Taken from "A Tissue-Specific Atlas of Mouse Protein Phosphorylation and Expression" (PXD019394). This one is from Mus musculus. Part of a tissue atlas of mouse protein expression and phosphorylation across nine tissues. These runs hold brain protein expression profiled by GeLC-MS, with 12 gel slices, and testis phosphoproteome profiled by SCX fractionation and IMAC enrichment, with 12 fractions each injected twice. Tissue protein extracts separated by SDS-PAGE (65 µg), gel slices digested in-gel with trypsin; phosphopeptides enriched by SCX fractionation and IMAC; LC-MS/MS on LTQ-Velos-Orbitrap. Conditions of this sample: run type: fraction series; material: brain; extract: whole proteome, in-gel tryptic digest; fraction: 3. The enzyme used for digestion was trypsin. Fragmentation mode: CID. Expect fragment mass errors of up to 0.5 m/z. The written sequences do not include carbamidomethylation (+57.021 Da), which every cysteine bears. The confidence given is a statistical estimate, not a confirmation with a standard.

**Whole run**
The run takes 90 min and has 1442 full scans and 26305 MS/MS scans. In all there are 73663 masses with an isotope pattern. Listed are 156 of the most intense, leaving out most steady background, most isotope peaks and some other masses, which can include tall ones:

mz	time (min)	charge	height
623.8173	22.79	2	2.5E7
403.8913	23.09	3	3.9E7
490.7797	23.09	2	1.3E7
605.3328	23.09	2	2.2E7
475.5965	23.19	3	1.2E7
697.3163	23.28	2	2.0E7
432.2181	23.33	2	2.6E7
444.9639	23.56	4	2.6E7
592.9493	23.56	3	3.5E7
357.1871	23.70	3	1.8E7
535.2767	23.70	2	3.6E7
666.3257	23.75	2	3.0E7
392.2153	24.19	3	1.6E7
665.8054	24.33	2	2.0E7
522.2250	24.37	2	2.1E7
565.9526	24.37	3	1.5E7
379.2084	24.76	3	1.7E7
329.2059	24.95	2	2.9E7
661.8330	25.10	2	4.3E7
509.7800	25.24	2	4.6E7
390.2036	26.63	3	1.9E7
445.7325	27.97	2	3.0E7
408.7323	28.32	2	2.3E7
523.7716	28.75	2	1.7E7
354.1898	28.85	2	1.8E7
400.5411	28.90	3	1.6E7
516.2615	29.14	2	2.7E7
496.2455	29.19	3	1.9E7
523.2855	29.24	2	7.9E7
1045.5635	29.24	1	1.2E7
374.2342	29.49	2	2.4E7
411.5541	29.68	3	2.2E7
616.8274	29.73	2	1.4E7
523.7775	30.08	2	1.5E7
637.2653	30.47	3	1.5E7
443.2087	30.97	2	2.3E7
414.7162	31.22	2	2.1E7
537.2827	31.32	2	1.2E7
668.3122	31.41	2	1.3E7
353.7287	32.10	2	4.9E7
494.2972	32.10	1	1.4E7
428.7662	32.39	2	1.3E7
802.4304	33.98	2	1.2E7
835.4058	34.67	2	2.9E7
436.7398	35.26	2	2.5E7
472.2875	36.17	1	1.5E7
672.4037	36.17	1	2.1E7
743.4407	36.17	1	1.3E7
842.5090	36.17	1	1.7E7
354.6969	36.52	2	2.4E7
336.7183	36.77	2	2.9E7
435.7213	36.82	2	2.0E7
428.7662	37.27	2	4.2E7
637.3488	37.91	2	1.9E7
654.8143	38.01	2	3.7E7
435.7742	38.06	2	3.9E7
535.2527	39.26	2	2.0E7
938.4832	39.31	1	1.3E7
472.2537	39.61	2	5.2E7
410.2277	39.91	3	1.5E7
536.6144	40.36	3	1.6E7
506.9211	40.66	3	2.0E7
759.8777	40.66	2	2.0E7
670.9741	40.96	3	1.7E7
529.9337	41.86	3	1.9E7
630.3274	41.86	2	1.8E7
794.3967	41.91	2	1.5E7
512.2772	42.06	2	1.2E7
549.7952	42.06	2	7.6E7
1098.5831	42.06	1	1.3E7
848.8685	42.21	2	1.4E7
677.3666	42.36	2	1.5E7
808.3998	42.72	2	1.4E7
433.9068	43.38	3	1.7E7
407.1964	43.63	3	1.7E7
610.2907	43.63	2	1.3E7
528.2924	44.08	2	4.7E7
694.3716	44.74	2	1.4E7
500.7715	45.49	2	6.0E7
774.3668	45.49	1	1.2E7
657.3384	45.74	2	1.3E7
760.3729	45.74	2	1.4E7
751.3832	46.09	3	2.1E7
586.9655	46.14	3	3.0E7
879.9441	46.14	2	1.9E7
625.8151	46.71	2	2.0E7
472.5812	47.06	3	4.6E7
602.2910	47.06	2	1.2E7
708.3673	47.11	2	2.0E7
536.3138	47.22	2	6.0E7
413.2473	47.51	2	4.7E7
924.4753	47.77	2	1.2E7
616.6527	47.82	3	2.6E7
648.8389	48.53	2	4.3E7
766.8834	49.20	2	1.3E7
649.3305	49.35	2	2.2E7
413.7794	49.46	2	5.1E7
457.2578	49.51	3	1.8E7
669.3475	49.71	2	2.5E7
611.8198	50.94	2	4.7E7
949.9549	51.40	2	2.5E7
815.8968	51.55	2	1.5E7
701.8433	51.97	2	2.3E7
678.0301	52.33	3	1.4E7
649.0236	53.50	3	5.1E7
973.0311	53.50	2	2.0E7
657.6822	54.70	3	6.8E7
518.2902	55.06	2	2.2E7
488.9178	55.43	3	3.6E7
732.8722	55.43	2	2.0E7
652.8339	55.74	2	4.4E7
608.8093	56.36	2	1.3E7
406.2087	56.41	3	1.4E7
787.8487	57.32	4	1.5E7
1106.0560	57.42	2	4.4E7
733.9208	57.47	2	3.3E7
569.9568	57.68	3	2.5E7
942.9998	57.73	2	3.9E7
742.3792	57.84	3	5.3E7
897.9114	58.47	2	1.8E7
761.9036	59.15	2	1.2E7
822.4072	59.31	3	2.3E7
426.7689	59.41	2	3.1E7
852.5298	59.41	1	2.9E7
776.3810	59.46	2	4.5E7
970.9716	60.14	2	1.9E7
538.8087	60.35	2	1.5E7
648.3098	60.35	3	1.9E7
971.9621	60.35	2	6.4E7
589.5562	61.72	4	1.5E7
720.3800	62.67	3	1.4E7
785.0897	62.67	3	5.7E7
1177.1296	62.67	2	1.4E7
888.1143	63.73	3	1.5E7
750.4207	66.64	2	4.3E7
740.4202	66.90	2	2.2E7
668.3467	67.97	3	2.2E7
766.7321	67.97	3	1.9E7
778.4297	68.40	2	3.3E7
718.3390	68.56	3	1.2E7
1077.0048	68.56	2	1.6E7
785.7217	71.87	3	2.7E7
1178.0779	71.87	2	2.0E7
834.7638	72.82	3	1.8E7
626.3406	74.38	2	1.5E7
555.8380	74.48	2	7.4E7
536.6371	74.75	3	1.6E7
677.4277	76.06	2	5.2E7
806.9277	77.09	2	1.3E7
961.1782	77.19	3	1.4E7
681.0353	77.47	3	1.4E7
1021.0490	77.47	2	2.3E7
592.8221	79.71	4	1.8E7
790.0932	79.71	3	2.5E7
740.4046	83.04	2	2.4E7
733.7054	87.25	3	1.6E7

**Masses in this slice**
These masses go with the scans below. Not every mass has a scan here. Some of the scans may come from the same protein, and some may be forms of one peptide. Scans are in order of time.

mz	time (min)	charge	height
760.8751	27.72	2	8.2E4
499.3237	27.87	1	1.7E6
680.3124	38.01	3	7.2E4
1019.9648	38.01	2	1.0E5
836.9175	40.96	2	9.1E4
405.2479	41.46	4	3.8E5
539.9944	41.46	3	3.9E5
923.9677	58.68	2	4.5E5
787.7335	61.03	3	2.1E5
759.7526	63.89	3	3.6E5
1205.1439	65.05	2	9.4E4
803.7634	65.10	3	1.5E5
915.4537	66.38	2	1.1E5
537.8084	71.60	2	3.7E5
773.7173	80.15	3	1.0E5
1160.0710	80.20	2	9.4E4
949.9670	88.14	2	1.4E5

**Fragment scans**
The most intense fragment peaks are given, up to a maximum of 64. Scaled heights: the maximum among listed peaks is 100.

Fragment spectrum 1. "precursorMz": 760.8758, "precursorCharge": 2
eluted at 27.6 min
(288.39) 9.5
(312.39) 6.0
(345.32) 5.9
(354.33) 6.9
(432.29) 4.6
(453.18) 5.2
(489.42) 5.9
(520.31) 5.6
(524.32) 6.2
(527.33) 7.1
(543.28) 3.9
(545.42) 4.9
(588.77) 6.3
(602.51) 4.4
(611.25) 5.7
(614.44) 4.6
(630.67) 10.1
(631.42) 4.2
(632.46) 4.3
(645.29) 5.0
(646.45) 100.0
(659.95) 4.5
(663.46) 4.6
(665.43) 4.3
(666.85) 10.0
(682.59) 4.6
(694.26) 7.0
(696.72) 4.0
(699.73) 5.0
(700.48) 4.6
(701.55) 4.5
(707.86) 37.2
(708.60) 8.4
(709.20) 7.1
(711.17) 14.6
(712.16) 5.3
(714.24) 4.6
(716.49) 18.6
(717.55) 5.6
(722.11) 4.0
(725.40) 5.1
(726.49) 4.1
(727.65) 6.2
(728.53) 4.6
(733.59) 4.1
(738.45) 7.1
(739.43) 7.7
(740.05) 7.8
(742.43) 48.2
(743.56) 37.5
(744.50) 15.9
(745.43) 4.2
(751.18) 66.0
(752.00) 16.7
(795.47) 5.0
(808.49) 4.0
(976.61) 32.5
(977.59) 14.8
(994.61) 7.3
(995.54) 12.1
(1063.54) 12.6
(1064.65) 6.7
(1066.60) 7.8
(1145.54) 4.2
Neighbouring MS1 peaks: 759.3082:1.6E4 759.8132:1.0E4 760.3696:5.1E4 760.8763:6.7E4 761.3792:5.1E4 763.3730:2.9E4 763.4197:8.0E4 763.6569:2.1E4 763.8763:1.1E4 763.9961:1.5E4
ID: TQDISPPAQGVDHR 0.99
From: Roundabout homolog 2 (Robo2, Q7TPD3)
Annotated peaks:
ion	m/z
b3	345.32
b5-H2O	527.33
b5	545.42
a6	614.44
y12²⁺	646.45
b7	739.43
y9	976.61
y9+i	977.59
b10	995.54
y10	1063.54
y10+i	1064.65
a11	1066.60

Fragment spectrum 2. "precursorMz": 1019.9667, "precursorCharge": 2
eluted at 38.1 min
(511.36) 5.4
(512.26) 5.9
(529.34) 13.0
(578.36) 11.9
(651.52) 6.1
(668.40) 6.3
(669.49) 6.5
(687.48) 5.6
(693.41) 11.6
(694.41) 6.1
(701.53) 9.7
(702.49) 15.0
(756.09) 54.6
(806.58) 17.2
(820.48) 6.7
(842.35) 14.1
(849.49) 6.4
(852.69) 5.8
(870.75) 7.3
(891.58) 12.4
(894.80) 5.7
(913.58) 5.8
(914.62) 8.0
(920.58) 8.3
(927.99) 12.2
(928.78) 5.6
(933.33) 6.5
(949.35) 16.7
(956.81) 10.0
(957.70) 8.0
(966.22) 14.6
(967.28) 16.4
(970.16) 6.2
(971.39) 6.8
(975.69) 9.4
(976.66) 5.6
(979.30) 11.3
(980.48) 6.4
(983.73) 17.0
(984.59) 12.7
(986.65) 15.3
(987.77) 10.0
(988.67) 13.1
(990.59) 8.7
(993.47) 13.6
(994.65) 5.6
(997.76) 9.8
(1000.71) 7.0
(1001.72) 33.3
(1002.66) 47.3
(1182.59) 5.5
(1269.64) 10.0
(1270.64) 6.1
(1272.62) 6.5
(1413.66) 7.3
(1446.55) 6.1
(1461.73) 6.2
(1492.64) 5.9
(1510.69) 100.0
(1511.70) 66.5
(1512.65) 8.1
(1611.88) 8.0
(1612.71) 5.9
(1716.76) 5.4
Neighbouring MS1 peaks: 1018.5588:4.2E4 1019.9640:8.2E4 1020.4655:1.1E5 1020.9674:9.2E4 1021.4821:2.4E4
ID: ALDQTPGSSM(ox)DNLDSSVTGK 0.99
From: Roundabout homolog 2 (Robo2, Q7TPD3)
Annotated peaks:
ion	m/z
b5-H2O	511.36
b5-NH3	512.26
b5	529.34
y6	578.36
y7	693.41
y7+i	694.41
y15²⁺	756.09
y8 or y16²⁺	806.58
y9	920.58
y18²⁺	927.99
y19-H2O²⁺	975.69
y11	1182.59
y12	1269.64
y12+i	1270.64
y14	1413.66
b14	1461.73
y15-H2O	1492.64
y15	1510.69
y15+i	1511.70
y16	1611.88
y16+i	1612.71
b17-H2O	1716.76

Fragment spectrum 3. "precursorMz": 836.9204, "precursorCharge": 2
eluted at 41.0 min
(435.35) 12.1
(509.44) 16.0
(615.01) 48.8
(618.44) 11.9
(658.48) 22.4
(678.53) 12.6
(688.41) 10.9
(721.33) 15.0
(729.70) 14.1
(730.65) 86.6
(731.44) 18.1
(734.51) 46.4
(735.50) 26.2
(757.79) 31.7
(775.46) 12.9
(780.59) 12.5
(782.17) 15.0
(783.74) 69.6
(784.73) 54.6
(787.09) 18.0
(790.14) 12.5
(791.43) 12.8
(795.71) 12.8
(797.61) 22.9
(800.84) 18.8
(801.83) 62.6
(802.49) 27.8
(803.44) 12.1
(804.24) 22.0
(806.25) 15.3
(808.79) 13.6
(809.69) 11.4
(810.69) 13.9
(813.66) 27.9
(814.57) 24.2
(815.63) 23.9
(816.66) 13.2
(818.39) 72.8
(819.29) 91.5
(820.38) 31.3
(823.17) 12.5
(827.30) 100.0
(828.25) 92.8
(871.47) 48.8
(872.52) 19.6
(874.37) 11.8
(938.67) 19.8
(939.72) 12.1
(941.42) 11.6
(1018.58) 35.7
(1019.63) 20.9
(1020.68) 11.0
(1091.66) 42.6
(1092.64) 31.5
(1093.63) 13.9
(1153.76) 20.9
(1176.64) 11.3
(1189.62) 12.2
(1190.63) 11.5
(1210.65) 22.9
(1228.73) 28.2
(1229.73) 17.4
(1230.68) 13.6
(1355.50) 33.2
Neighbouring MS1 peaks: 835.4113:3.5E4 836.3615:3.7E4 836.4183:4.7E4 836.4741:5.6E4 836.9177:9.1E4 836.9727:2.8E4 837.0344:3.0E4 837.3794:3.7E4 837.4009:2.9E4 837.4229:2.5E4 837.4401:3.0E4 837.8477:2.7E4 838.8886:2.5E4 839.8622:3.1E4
ID: LVGSSPIFHGCVNER picked at isotope +1 0.70
From: Kinesin-like protein KIF1B (Kif1b, Q60575), if the peptide is right
Annotated peaks:
ion	m/z
y10²⁺	615.01
y11²⁺	658.48
y13²⁺	730.65
y6	734.51
y6+i	735.50
precursor-H2O²⁺	827.30
y7	871.47
y7+i	872.52
b9	938.67
b9+i	939.72
y8	1018.58
y8+i	1019.63
y10-H2O	1210.65
y10	1228.73
y10+i	1229.73

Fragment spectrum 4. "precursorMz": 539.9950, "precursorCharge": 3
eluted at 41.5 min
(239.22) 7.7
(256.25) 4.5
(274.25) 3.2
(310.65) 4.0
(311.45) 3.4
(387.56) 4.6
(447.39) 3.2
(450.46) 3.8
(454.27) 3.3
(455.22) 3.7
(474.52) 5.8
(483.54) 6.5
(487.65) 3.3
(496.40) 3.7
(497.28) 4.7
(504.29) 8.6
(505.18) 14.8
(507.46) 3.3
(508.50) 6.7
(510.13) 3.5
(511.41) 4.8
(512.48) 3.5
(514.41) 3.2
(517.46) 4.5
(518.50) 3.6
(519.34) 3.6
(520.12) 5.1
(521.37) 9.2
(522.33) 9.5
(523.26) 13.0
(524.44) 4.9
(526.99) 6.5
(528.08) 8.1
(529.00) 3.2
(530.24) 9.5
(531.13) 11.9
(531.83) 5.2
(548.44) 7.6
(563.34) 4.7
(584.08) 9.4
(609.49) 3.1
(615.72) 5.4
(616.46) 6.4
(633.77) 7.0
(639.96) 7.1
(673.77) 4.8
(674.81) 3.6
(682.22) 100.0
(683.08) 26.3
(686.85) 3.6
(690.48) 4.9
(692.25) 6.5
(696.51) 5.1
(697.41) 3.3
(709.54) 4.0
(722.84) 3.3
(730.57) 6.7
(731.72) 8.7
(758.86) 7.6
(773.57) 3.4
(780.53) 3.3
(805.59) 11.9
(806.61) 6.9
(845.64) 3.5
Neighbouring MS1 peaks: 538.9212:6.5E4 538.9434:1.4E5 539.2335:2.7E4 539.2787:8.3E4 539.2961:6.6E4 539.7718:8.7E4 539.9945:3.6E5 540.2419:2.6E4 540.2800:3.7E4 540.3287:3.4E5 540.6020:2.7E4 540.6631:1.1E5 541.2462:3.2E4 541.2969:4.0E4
ID: VRPVAPPQFVVRPR 0.99
From: Roundabout homolog 2 (Robo2, Q7TPD3)
Annotated peaks:
ion	m/z
b2	256.25
b5-H2O	505.18
b5	523.26
b5+i	524.44
y10²⁺	584.08
y12²⁺	682.22
y6	773.57
b8	845.64

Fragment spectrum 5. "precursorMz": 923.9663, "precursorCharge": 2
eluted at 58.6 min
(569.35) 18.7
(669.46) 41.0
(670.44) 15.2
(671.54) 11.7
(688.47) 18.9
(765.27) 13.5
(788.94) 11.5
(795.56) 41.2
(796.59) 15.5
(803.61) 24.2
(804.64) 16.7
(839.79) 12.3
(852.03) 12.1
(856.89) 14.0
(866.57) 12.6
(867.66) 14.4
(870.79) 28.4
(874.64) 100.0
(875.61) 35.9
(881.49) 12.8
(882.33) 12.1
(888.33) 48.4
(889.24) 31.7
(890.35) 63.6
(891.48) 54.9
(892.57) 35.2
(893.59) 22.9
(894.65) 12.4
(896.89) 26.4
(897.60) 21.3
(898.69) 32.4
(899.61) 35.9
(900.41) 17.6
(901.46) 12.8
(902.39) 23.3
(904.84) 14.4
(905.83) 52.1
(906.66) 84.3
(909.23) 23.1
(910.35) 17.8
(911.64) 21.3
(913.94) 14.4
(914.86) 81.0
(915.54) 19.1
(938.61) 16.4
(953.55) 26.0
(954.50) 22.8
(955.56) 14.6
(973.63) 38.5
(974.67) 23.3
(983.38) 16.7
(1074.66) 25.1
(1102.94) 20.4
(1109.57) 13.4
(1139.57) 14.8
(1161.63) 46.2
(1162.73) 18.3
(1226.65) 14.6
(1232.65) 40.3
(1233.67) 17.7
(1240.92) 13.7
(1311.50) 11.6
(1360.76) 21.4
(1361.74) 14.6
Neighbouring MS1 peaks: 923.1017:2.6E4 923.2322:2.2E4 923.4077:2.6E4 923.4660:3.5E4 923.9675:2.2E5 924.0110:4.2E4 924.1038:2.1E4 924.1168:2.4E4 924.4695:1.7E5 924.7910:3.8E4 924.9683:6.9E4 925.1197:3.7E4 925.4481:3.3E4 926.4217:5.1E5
ID: QTSGLQASTVWQNLDAK 0.90
From: Roundabout homolog 2 (Robo2, Q7TPD3)
Annotated peaks:
ion	m/z
b7-NH3	669.46
b7-NH3+i	670.44
y6	688.47
y7	874.64
y7+i	875.61
precursor-H2O²⁺	914.86
y8	973.63
y8+i	974.67
y9	1074.66
y10	1161.63
y10+i	1162.73
y11	1232.65
y11+i	1233.67
y12	1360.76
y12+i	1361.74

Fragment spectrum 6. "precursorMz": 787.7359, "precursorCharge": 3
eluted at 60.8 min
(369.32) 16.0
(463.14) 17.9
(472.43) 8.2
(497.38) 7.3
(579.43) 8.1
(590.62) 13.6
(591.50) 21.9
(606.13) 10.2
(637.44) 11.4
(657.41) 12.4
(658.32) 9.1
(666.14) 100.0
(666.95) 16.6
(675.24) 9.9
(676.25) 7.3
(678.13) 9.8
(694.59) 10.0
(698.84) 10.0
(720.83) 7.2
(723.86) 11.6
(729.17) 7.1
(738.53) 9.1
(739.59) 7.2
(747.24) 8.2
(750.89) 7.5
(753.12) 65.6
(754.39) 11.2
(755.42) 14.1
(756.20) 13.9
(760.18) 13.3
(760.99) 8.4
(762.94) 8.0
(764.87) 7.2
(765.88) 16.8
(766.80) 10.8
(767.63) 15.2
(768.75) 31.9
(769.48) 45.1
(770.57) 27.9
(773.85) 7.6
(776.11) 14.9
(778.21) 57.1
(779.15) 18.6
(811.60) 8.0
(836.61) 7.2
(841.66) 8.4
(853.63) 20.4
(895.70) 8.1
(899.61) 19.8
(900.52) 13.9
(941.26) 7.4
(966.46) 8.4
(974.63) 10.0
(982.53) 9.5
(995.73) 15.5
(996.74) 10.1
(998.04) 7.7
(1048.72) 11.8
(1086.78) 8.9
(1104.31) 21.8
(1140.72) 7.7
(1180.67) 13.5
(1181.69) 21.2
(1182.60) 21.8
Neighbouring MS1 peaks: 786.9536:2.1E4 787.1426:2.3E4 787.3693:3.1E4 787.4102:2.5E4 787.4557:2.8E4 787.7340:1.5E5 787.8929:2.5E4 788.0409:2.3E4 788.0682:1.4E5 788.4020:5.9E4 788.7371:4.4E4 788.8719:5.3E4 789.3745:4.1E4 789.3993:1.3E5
ID: QNPTDVVVAAGEPAILECQPPR 0.90
From: Roundabout homolog 2 (Robo2, Q7TPD3)
Annotated peaks:
ion	m/z
y3	369.32
y4	497.38
b12²⁺	591.50
b6-H2O	637.44
y5	657.41
b7	754.39
y6-NH3	769.48
y6-NH3+i	770.57
b8-NH3	836.61
b8	853.63
y7	899.61
y7+i	900.52
b10	995.73
b10+i	996.74
y10	1180.67
b12	1181.69

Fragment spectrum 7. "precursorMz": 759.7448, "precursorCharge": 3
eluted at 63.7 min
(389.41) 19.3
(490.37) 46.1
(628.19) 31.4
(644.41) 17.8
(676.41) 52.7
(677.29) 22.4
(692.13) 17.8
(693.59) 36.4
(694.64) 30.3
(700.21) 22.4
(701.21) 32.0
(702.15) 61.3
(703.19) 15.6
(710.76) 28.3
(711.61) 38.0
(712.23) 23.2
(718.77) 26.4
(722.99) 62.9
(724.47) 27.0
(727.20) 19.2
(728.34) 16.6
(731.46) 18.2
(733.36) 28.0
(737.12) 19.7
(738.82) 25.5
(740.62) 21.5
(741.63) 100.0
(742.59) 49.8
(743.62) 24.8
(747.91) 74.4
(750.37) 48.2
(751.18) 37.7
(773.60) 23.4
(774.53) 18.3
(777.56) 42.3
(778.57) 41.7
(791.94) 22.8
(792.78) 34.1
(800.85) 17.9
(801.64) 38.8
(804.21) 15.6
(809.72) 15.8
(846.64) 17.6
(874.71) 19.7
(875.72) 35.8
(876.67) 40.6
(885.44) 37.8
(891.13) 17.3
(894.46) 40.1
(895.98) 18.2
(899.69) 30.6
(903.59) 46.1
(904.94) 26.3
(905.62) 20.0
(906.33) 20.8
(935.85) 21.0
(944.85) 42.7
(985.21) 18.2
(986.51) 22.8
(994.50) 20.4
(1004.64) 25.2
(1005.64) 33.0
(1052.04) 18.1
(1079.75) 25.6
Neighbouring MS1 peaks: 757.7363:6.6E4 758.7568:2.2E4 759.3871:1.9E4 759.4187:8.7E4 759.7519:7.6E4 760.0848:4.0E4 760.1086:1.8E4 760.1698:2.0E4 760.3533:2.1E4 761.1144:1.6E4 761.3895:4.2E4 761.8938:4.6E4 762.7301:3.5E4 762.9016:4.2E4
ID: LHN(deam)PVVLTPTTVQVTWTVDR 0.75 or LHNPVVLTPTTVQ(deam)VTWTVDR 0.05
From: Roundabout homolog 2 (Robo2, Q7TPD3)
Annotated peaks (best match):
ion	m/z
y3	389.41
y4	490.37
b6-NH3 or y11-H2O²⁺	644.41
y5	676.41
y5+i	677.29
y12²⁺	702.15
y6	777.56
b15²⁺	801.64
b8	875.72
y7	876.67
b16²⁺	894.46
y8	1004.64

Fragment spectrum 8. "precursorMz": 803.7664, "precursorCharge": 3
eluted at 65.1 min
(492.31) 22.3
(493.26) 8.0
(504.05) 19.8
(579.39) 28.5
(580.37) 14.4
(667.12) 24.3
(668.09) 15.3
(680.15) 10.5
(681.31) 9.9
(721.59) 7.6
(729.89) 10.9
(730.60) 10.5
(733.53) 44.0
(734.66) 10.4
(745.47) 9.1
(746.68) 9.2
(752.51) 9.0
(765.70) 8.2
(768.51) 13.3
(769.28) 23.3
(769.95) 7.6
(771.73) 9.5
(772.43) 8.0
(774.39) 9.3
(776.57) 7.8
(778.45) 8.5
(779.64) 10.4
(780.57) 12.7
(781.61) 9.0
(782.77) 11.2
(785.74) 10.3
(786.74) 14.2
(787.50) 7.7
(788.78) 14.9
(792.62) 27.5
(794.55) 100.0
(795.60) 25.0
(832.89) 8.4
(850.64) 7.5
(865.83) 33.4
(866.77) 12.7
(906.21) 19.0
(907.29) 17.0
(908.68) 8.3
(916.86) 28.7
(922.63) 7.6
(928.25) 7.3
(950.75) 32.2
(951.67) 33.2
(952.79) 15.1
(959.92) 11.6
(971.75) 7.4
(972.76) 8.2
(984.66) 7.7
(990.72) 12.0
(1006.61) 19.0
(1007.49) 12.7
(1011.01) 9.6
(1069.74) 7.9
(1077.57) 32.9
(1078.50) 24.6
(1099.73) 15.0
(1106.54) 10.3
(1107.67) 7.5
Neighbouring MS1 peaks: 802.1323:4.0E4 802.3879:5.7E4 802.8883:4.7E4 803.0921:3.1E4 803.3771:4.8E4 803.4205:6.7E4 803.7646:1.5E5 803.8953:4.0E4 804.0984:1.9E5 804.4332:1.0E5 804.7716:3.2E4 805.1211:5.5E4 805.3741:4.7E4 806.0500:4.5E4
ID: PSGPGAGGGVGLVAPGAGVTAVTSPFTK 0.90
From: Tau-tubulin kinase 1 (Ttbk1, Q6PCN3)
Annotated peaks:
ion	m/z
y4	492.31
y4+i	493.26
y5	579.39
y5+i	580.37
y14²⁺	667.12
b19²⁺	729.89
b11-H2O	776.57
y7	779.64
b20²⁺	780.57
b11	794.55
b11+i	795.60
y8	850.64
b22²⁺	865.83
b24-H2O²⁺	950.75
y9	951.67
y9+i	952.79
b24²⁺	959.92
b13	1006.61
b13+i	1007.49
b14	1077.57
b14+i	1078.50

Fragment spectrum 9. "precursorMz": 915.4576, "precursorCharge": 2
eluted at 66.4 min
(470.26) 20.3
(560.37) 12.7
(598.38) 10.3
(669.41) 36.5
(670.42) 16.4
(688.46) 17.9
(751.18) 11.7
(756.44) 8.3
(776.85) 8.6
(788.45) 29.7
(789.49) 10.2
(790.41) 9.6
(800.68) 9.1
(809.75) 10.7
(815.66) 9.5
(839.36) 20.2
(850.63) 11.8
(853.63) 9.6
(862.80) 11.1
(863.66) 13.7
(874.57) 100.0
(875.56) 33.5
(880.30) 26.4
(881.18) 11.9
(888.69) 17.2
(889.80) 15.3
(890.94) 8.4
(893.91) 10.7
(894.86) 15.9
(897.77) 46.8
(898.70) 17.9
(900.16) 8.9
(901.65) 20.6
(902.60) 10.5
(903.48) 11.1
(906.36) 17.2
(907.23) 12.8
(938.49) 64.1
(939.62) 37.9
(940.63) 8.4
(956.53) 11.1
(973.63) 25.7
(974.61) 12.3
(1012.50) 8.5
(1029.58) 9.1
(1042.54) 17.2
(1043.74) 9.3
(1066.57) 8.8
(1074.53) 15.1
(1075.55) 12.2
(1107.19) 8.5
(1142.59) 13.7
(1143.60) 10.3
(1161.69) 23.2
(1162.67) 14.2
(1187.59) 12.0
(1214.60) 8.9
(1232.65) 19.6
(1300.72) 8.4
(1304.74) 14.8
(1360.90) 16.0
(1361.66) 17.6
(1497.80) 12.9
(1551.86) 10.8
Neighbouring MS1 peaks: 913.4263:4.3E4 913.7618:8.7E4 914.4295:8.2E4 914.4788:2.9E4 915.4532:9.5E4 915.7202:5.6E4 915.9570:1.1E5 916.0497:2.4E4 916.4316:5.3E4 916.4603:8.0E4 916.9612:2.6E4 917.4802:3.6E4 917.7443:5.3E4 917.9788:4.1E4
Compared with scan 5, this peptide measures about 17.02 Da lighter. The peaks in common include scan 5's y6, y7, y8, y9, y10, y11 and y12.
ID: (pyro)-QTSGLQASTVWQNLDAK 0.99
From: Roundabout homolog 2 (Robo2, Q7TPD3)
Annotated peaks:
ion	m/z
b5	470.26
y5	560.37
b6	598.38
b7	669.41
y6	688.46
b8	756.44
y15²⁺	809.75
y7	874.57
y7+i	875.56
b10-H2O	938.49
b10-H2O+i	939.62
b10	956.53
y8	973.63
y8+i	974.61
y9	1074.53
y9+i	1075.55
b11	1142.59
b11+i	1143.60
y10	1161.69
y10+i	1162.67
y11	1232.65
y12	1360.90
b14	1497.80

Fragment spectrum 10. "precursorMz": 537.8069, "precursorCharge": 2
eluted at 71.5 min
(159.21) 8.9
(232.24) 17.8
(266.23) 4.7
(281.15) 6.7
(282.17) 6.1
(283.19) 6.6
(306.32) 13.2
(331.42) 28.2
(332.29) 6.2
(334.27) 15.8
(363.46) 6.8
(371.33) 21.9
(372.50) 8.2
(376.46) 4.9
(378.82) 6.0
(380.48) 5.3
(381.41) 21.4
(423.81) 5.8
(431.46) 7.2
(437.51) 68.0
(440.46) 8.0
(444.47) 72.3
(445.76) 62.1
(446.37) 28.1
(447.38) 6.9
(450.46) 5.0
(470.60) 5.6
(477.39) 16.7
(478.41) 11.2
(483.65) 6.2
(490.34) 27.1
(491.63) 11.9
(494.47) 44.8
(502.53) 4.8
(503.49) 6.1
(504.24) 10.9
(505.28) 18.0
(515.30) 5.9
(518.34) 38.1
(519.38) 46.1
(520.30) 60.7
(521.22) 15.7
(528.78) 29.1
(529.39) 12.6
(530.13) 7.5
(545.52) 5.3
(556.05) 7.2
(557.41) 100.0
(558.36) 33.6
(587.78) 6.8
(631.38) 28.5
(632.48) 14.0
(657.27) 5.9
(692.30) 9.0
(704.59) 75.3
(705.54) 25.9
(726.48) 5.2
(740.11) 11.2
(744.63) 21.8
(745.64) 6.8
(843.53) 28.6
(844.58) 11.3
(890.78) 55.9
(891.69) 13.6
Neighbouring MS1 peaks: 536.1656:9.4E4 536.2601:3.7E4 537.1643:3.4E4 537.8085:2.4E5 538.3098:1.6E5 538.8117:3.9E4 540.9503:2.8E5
ID: SPWFILVGR 0.99
From: Kinesin-like protein KIF1B (Kif1b, Q60575)
Annotated peaks:
ion	m/z
imm(W)	159.21
y2	232.24
y3	331.42
b3	371.33
y4	444.47
y7²⁺	445.76
y8²⁺	494.47
b4	518.34
precursor-H2O²⁺	528.78
y5	557.41
y5+i	558.36
b5	631.38
b5+i	632.48
y6	704.59
y6+i	705.54
b6-H2O	726.48
b6	744.63
b6+i	745.64
b7	843.53
b7+i	844.58
y7	890.78
y7+i	891.69

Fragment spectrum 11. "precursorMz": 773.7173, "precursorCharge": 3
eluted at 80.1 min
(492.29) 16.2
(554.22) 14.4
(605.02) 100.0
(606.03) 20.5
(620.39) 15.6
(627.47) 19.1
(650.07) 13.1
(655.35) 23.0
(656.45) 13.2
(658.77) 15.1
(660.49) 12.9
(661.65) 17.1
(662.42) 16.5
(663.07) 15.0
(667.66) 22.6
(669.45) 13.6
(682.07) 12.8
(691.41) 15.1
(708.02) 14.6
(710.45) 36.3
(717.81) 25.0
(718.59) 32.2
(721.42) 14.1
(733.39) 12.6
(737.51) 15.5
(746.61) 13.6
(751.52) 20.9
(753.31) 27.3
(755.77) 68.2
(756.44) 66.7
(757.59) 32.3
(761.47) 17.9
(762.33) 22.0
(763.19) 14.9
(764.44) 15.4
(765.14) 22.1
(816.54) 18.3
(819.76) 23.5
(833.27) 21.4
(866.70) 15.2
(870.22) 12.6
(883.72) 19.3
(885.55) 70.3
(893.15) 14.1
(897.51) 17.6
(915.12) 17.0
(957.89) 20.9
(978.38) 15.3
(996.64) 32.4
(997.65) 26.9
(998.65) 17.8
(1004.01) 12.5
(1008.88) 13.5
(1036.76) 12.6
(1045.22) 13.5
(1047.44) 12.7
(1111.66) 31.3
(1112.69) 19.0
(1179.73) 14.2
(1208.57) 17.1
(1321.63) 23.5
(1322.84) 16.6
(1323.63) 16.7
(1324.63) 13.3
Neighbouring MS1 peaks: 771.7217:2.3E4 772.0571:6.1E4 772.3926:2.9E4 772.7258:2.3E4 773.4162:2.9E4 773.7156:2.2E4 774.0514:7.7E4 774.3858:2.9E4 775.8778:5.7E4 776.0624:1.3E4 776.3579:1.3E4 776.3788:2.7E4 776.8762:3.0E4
ID: AQGLGDIIDIDPLIDDYSGSGGK 0.90
From: Kinesin-like protein KIF1B (Kif1b, Q60575)
Annotated peaks:
ion	m/z
y6	492.29
y12²⁺ or b12²⁺	605.02
y7 or b7	655.35
b13²⁺	661.65
b8-NH3	751.52
y16²⁺ or b16²⁺	833.27
b9	883.72
y9	885.55
b10	996.64
y11 or b11	1111.66
y12 or b12	1208.57
y13	1323.63
y13+i	1324.63

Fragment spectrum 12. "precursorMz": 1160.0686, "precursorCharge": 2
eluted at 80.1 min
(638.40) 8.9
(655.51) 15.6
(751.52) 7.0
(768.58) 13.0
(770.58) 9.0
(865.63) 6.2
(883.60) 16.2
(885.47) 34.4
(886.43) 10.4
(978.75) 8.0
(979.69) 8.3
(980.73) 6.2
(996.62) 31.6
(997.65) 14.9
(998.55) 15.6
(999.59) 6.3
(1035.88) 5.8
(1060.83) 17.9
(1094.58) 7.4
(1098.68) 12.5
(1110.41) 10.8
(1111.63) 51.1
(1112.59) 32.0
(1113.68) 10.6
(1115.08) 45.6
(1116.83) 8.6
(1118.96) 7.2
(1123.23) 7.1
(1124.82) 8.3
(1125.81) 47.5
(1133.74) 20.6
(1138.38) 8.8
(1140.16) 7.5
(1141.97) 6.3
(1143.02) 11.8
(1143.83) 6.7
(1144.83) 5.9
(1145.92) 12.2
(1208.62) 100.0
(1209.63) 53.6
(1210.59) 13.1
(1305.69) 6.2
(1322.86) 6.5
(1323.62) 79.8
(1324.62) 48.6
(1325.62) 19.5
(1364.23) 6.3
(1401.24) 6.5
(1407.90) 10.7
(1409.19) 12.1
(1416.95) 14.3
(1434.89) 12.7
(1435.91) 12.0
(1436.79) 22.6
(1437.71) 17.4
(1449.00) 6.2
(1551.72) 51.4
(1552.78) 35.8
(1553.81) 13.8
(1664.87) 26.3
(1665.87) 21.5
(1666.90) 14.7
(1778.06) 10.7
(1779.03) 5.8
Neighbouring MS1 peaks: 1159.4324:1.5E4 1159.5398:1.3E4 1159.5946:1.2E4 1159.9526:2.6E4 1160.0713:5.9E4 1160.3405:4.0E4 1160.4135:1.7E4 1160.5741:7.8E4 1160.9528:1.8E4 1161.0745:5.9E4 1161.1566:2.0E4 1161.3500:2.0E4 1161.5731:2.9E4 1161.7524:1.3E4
Same neutral mass as scan 11, in a different charge state and at about the same time. Recurring here: that scan's b9, b10, y9 and y13.
ID: AQGLGDIIDIDPLIDDYSGSGGK 0.99
From: Kinesin-like protein KIF1B (Kif1b, Q60575)
Annotated peaks:
ion	m/z
b7-NH3 or y7-NH3	638.40
b7 or y7	655.51
b8-NH3	751.52
b8	768.58
y8	770.58
b9-H2O	865.63
b9	883.60
y9	885.47
y9+i	886.43
b10-H2O	978.75
b10-NH3	979.69
b10-NH3+i	980.73
b10	996.62
b10+i	997.65
y10	998.55
y10+i	999.59
y21²⁺	1060.83
y11	1111.63
y11+i	1112.59
y22²⁺	1124.82
y12	1208.62
y12+i	1209.63
y13-H2O	1305.69
y13	1323.62
y13+i	1324.62
b14	1434.89
b14+i	1435.91
y14	1436.79
y14+i	1437.71
y15	1551.72
y15+i	1552.78
y16 or b16	1664.87
y17	1778.06
y17+i	1779.03

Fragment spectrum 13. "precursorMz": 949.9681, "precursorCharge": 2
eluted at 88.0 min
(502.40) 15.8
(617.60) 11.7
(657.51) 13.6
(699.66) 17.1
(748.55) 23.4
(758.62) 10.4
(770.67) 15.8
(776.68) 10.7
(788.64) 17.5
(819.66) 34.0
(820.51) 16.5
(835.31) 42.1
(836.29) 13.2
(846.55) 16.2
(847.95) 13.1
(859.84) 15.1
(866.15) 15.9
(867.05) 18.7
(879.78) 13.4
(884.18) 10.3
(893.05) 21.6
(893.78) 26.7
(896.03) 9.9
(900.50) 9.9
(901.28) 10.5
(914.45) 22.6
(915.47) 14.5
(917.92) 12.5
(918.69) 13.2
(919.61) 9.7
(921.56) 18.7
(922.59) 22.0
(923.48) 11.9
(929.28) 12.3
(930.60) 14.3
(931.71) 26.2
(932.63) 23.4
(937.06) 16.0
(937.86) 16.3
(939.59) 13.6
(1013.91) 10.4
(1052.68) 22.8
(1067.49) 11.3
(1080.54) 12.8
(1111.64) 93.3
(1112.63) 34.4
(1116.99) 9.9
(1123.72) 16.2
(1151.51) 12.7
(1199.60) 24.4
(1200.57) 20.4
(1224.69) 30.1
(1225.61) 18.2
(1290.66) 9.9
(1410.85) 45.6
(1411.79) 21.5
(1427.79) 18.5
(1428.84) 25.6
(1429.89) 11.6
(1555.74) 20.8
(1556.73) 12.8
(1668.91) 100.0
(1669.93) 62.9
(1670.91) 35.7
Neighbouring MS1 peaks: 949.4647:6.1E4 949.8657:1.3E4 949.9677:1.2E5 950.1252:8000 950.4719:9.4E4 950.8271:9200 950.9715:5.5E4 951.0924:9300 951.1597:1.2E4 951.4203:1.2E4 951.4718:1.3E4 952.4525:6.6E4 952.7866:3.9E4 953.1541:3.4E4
ID: IGGGGFGEIYEAMDLLTR 0.99
From: Tau-tubulin kinase 1 (Ttbk1, Q6PCN3)
Annotated peaks:
ion	m/z
y4	502.40
y5	617.60
b8-H2O	657.51
y6	748.55
b9	788.64
y7	819.66
y7+i	820.51
y17²⁺	893.78
y8-H2O	930.60
a11	1052.68
b11	1080.54
y9	1111.64
y9+i	1112.63
b12	1151.51
y10	1224.69
y10+i	1225.61
y12	1410.85
y12+i	1411.79

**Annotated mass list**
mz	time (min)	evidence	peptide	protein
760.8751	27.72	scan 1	TQDISPPAQGVDHR	Robo2
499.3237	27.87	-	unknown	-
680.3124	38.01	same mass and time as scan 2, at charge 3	ALDQTPGSSM(ox)DNLDSSVTGK	Robo2
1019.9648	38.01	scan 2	ALDQTPGSSM(ox)DNLDSSVTGK	Robo2
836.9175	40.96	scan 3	LVGSSPIFHGCVNER picked at isotope +1 (uncertain)	Kif1b, if the peptide is right
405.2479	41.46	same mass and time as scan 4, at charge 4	VRPVAPPQFVVRPR	Robo2
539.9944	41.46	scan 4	VRPVAPPQFVVRPR	Robo2
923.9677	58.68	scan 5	QTSGLQASTVWQNLDAK	Robo2
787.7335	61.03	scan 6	QNPTDVVVAAGEPAILECQPPR	Robo2
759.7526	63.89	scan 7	LHN(deam)PVVLTPTTVQVTWTVDR (site uncertain)	Robo2
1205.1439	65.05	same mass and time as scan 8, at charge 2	PSGPGAGGGVGLVAPGAGVTAVTSPFTK	Ttbk1
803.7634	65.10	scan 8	PSGPGAGGGVGLVAPGAGVTAVTSPFTK	Ttbk1
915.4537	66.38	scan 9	(pyro)-QTSGLQASTVWQNLDAK	Robo2
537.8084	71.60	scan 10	SPWFILVGR	Kif1b
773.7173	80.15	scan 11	AQGLGDIIDIDPLIDDYSGSGGK	Kif1b
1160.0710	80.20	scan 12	AQGLGDIIDIDPLIDDYSGSGGK	Kif1b
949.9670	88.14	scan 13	IGGGGFGEIYEAMDLLTR	Ttbk1

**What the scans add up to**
- Scans 1, 2, 4, 5, 6, 7 and 9: 6 peptides of Roundabout homolog 2 (Robo2, Q7TPD3). These scans cover residues 137-158, 312-325, 619-632, 645-664, 678-694 and 1239-1258 of its 1470 residues.
- Scans 8 and 13: 2 peptides of Tau-tubulin kinase 1 (Ttbk1, Q6PCN3). These scans cover residues 40-57 and 891-918 of its 1308 residues.
- Scans 10, 11 and 12: 2 peptides of Kinesin-like protein KIF1B (Kif1b, Q60575). These scans cover residues 385-407 and 967-975 of its 1816 residues. Scan 3 may belong here too.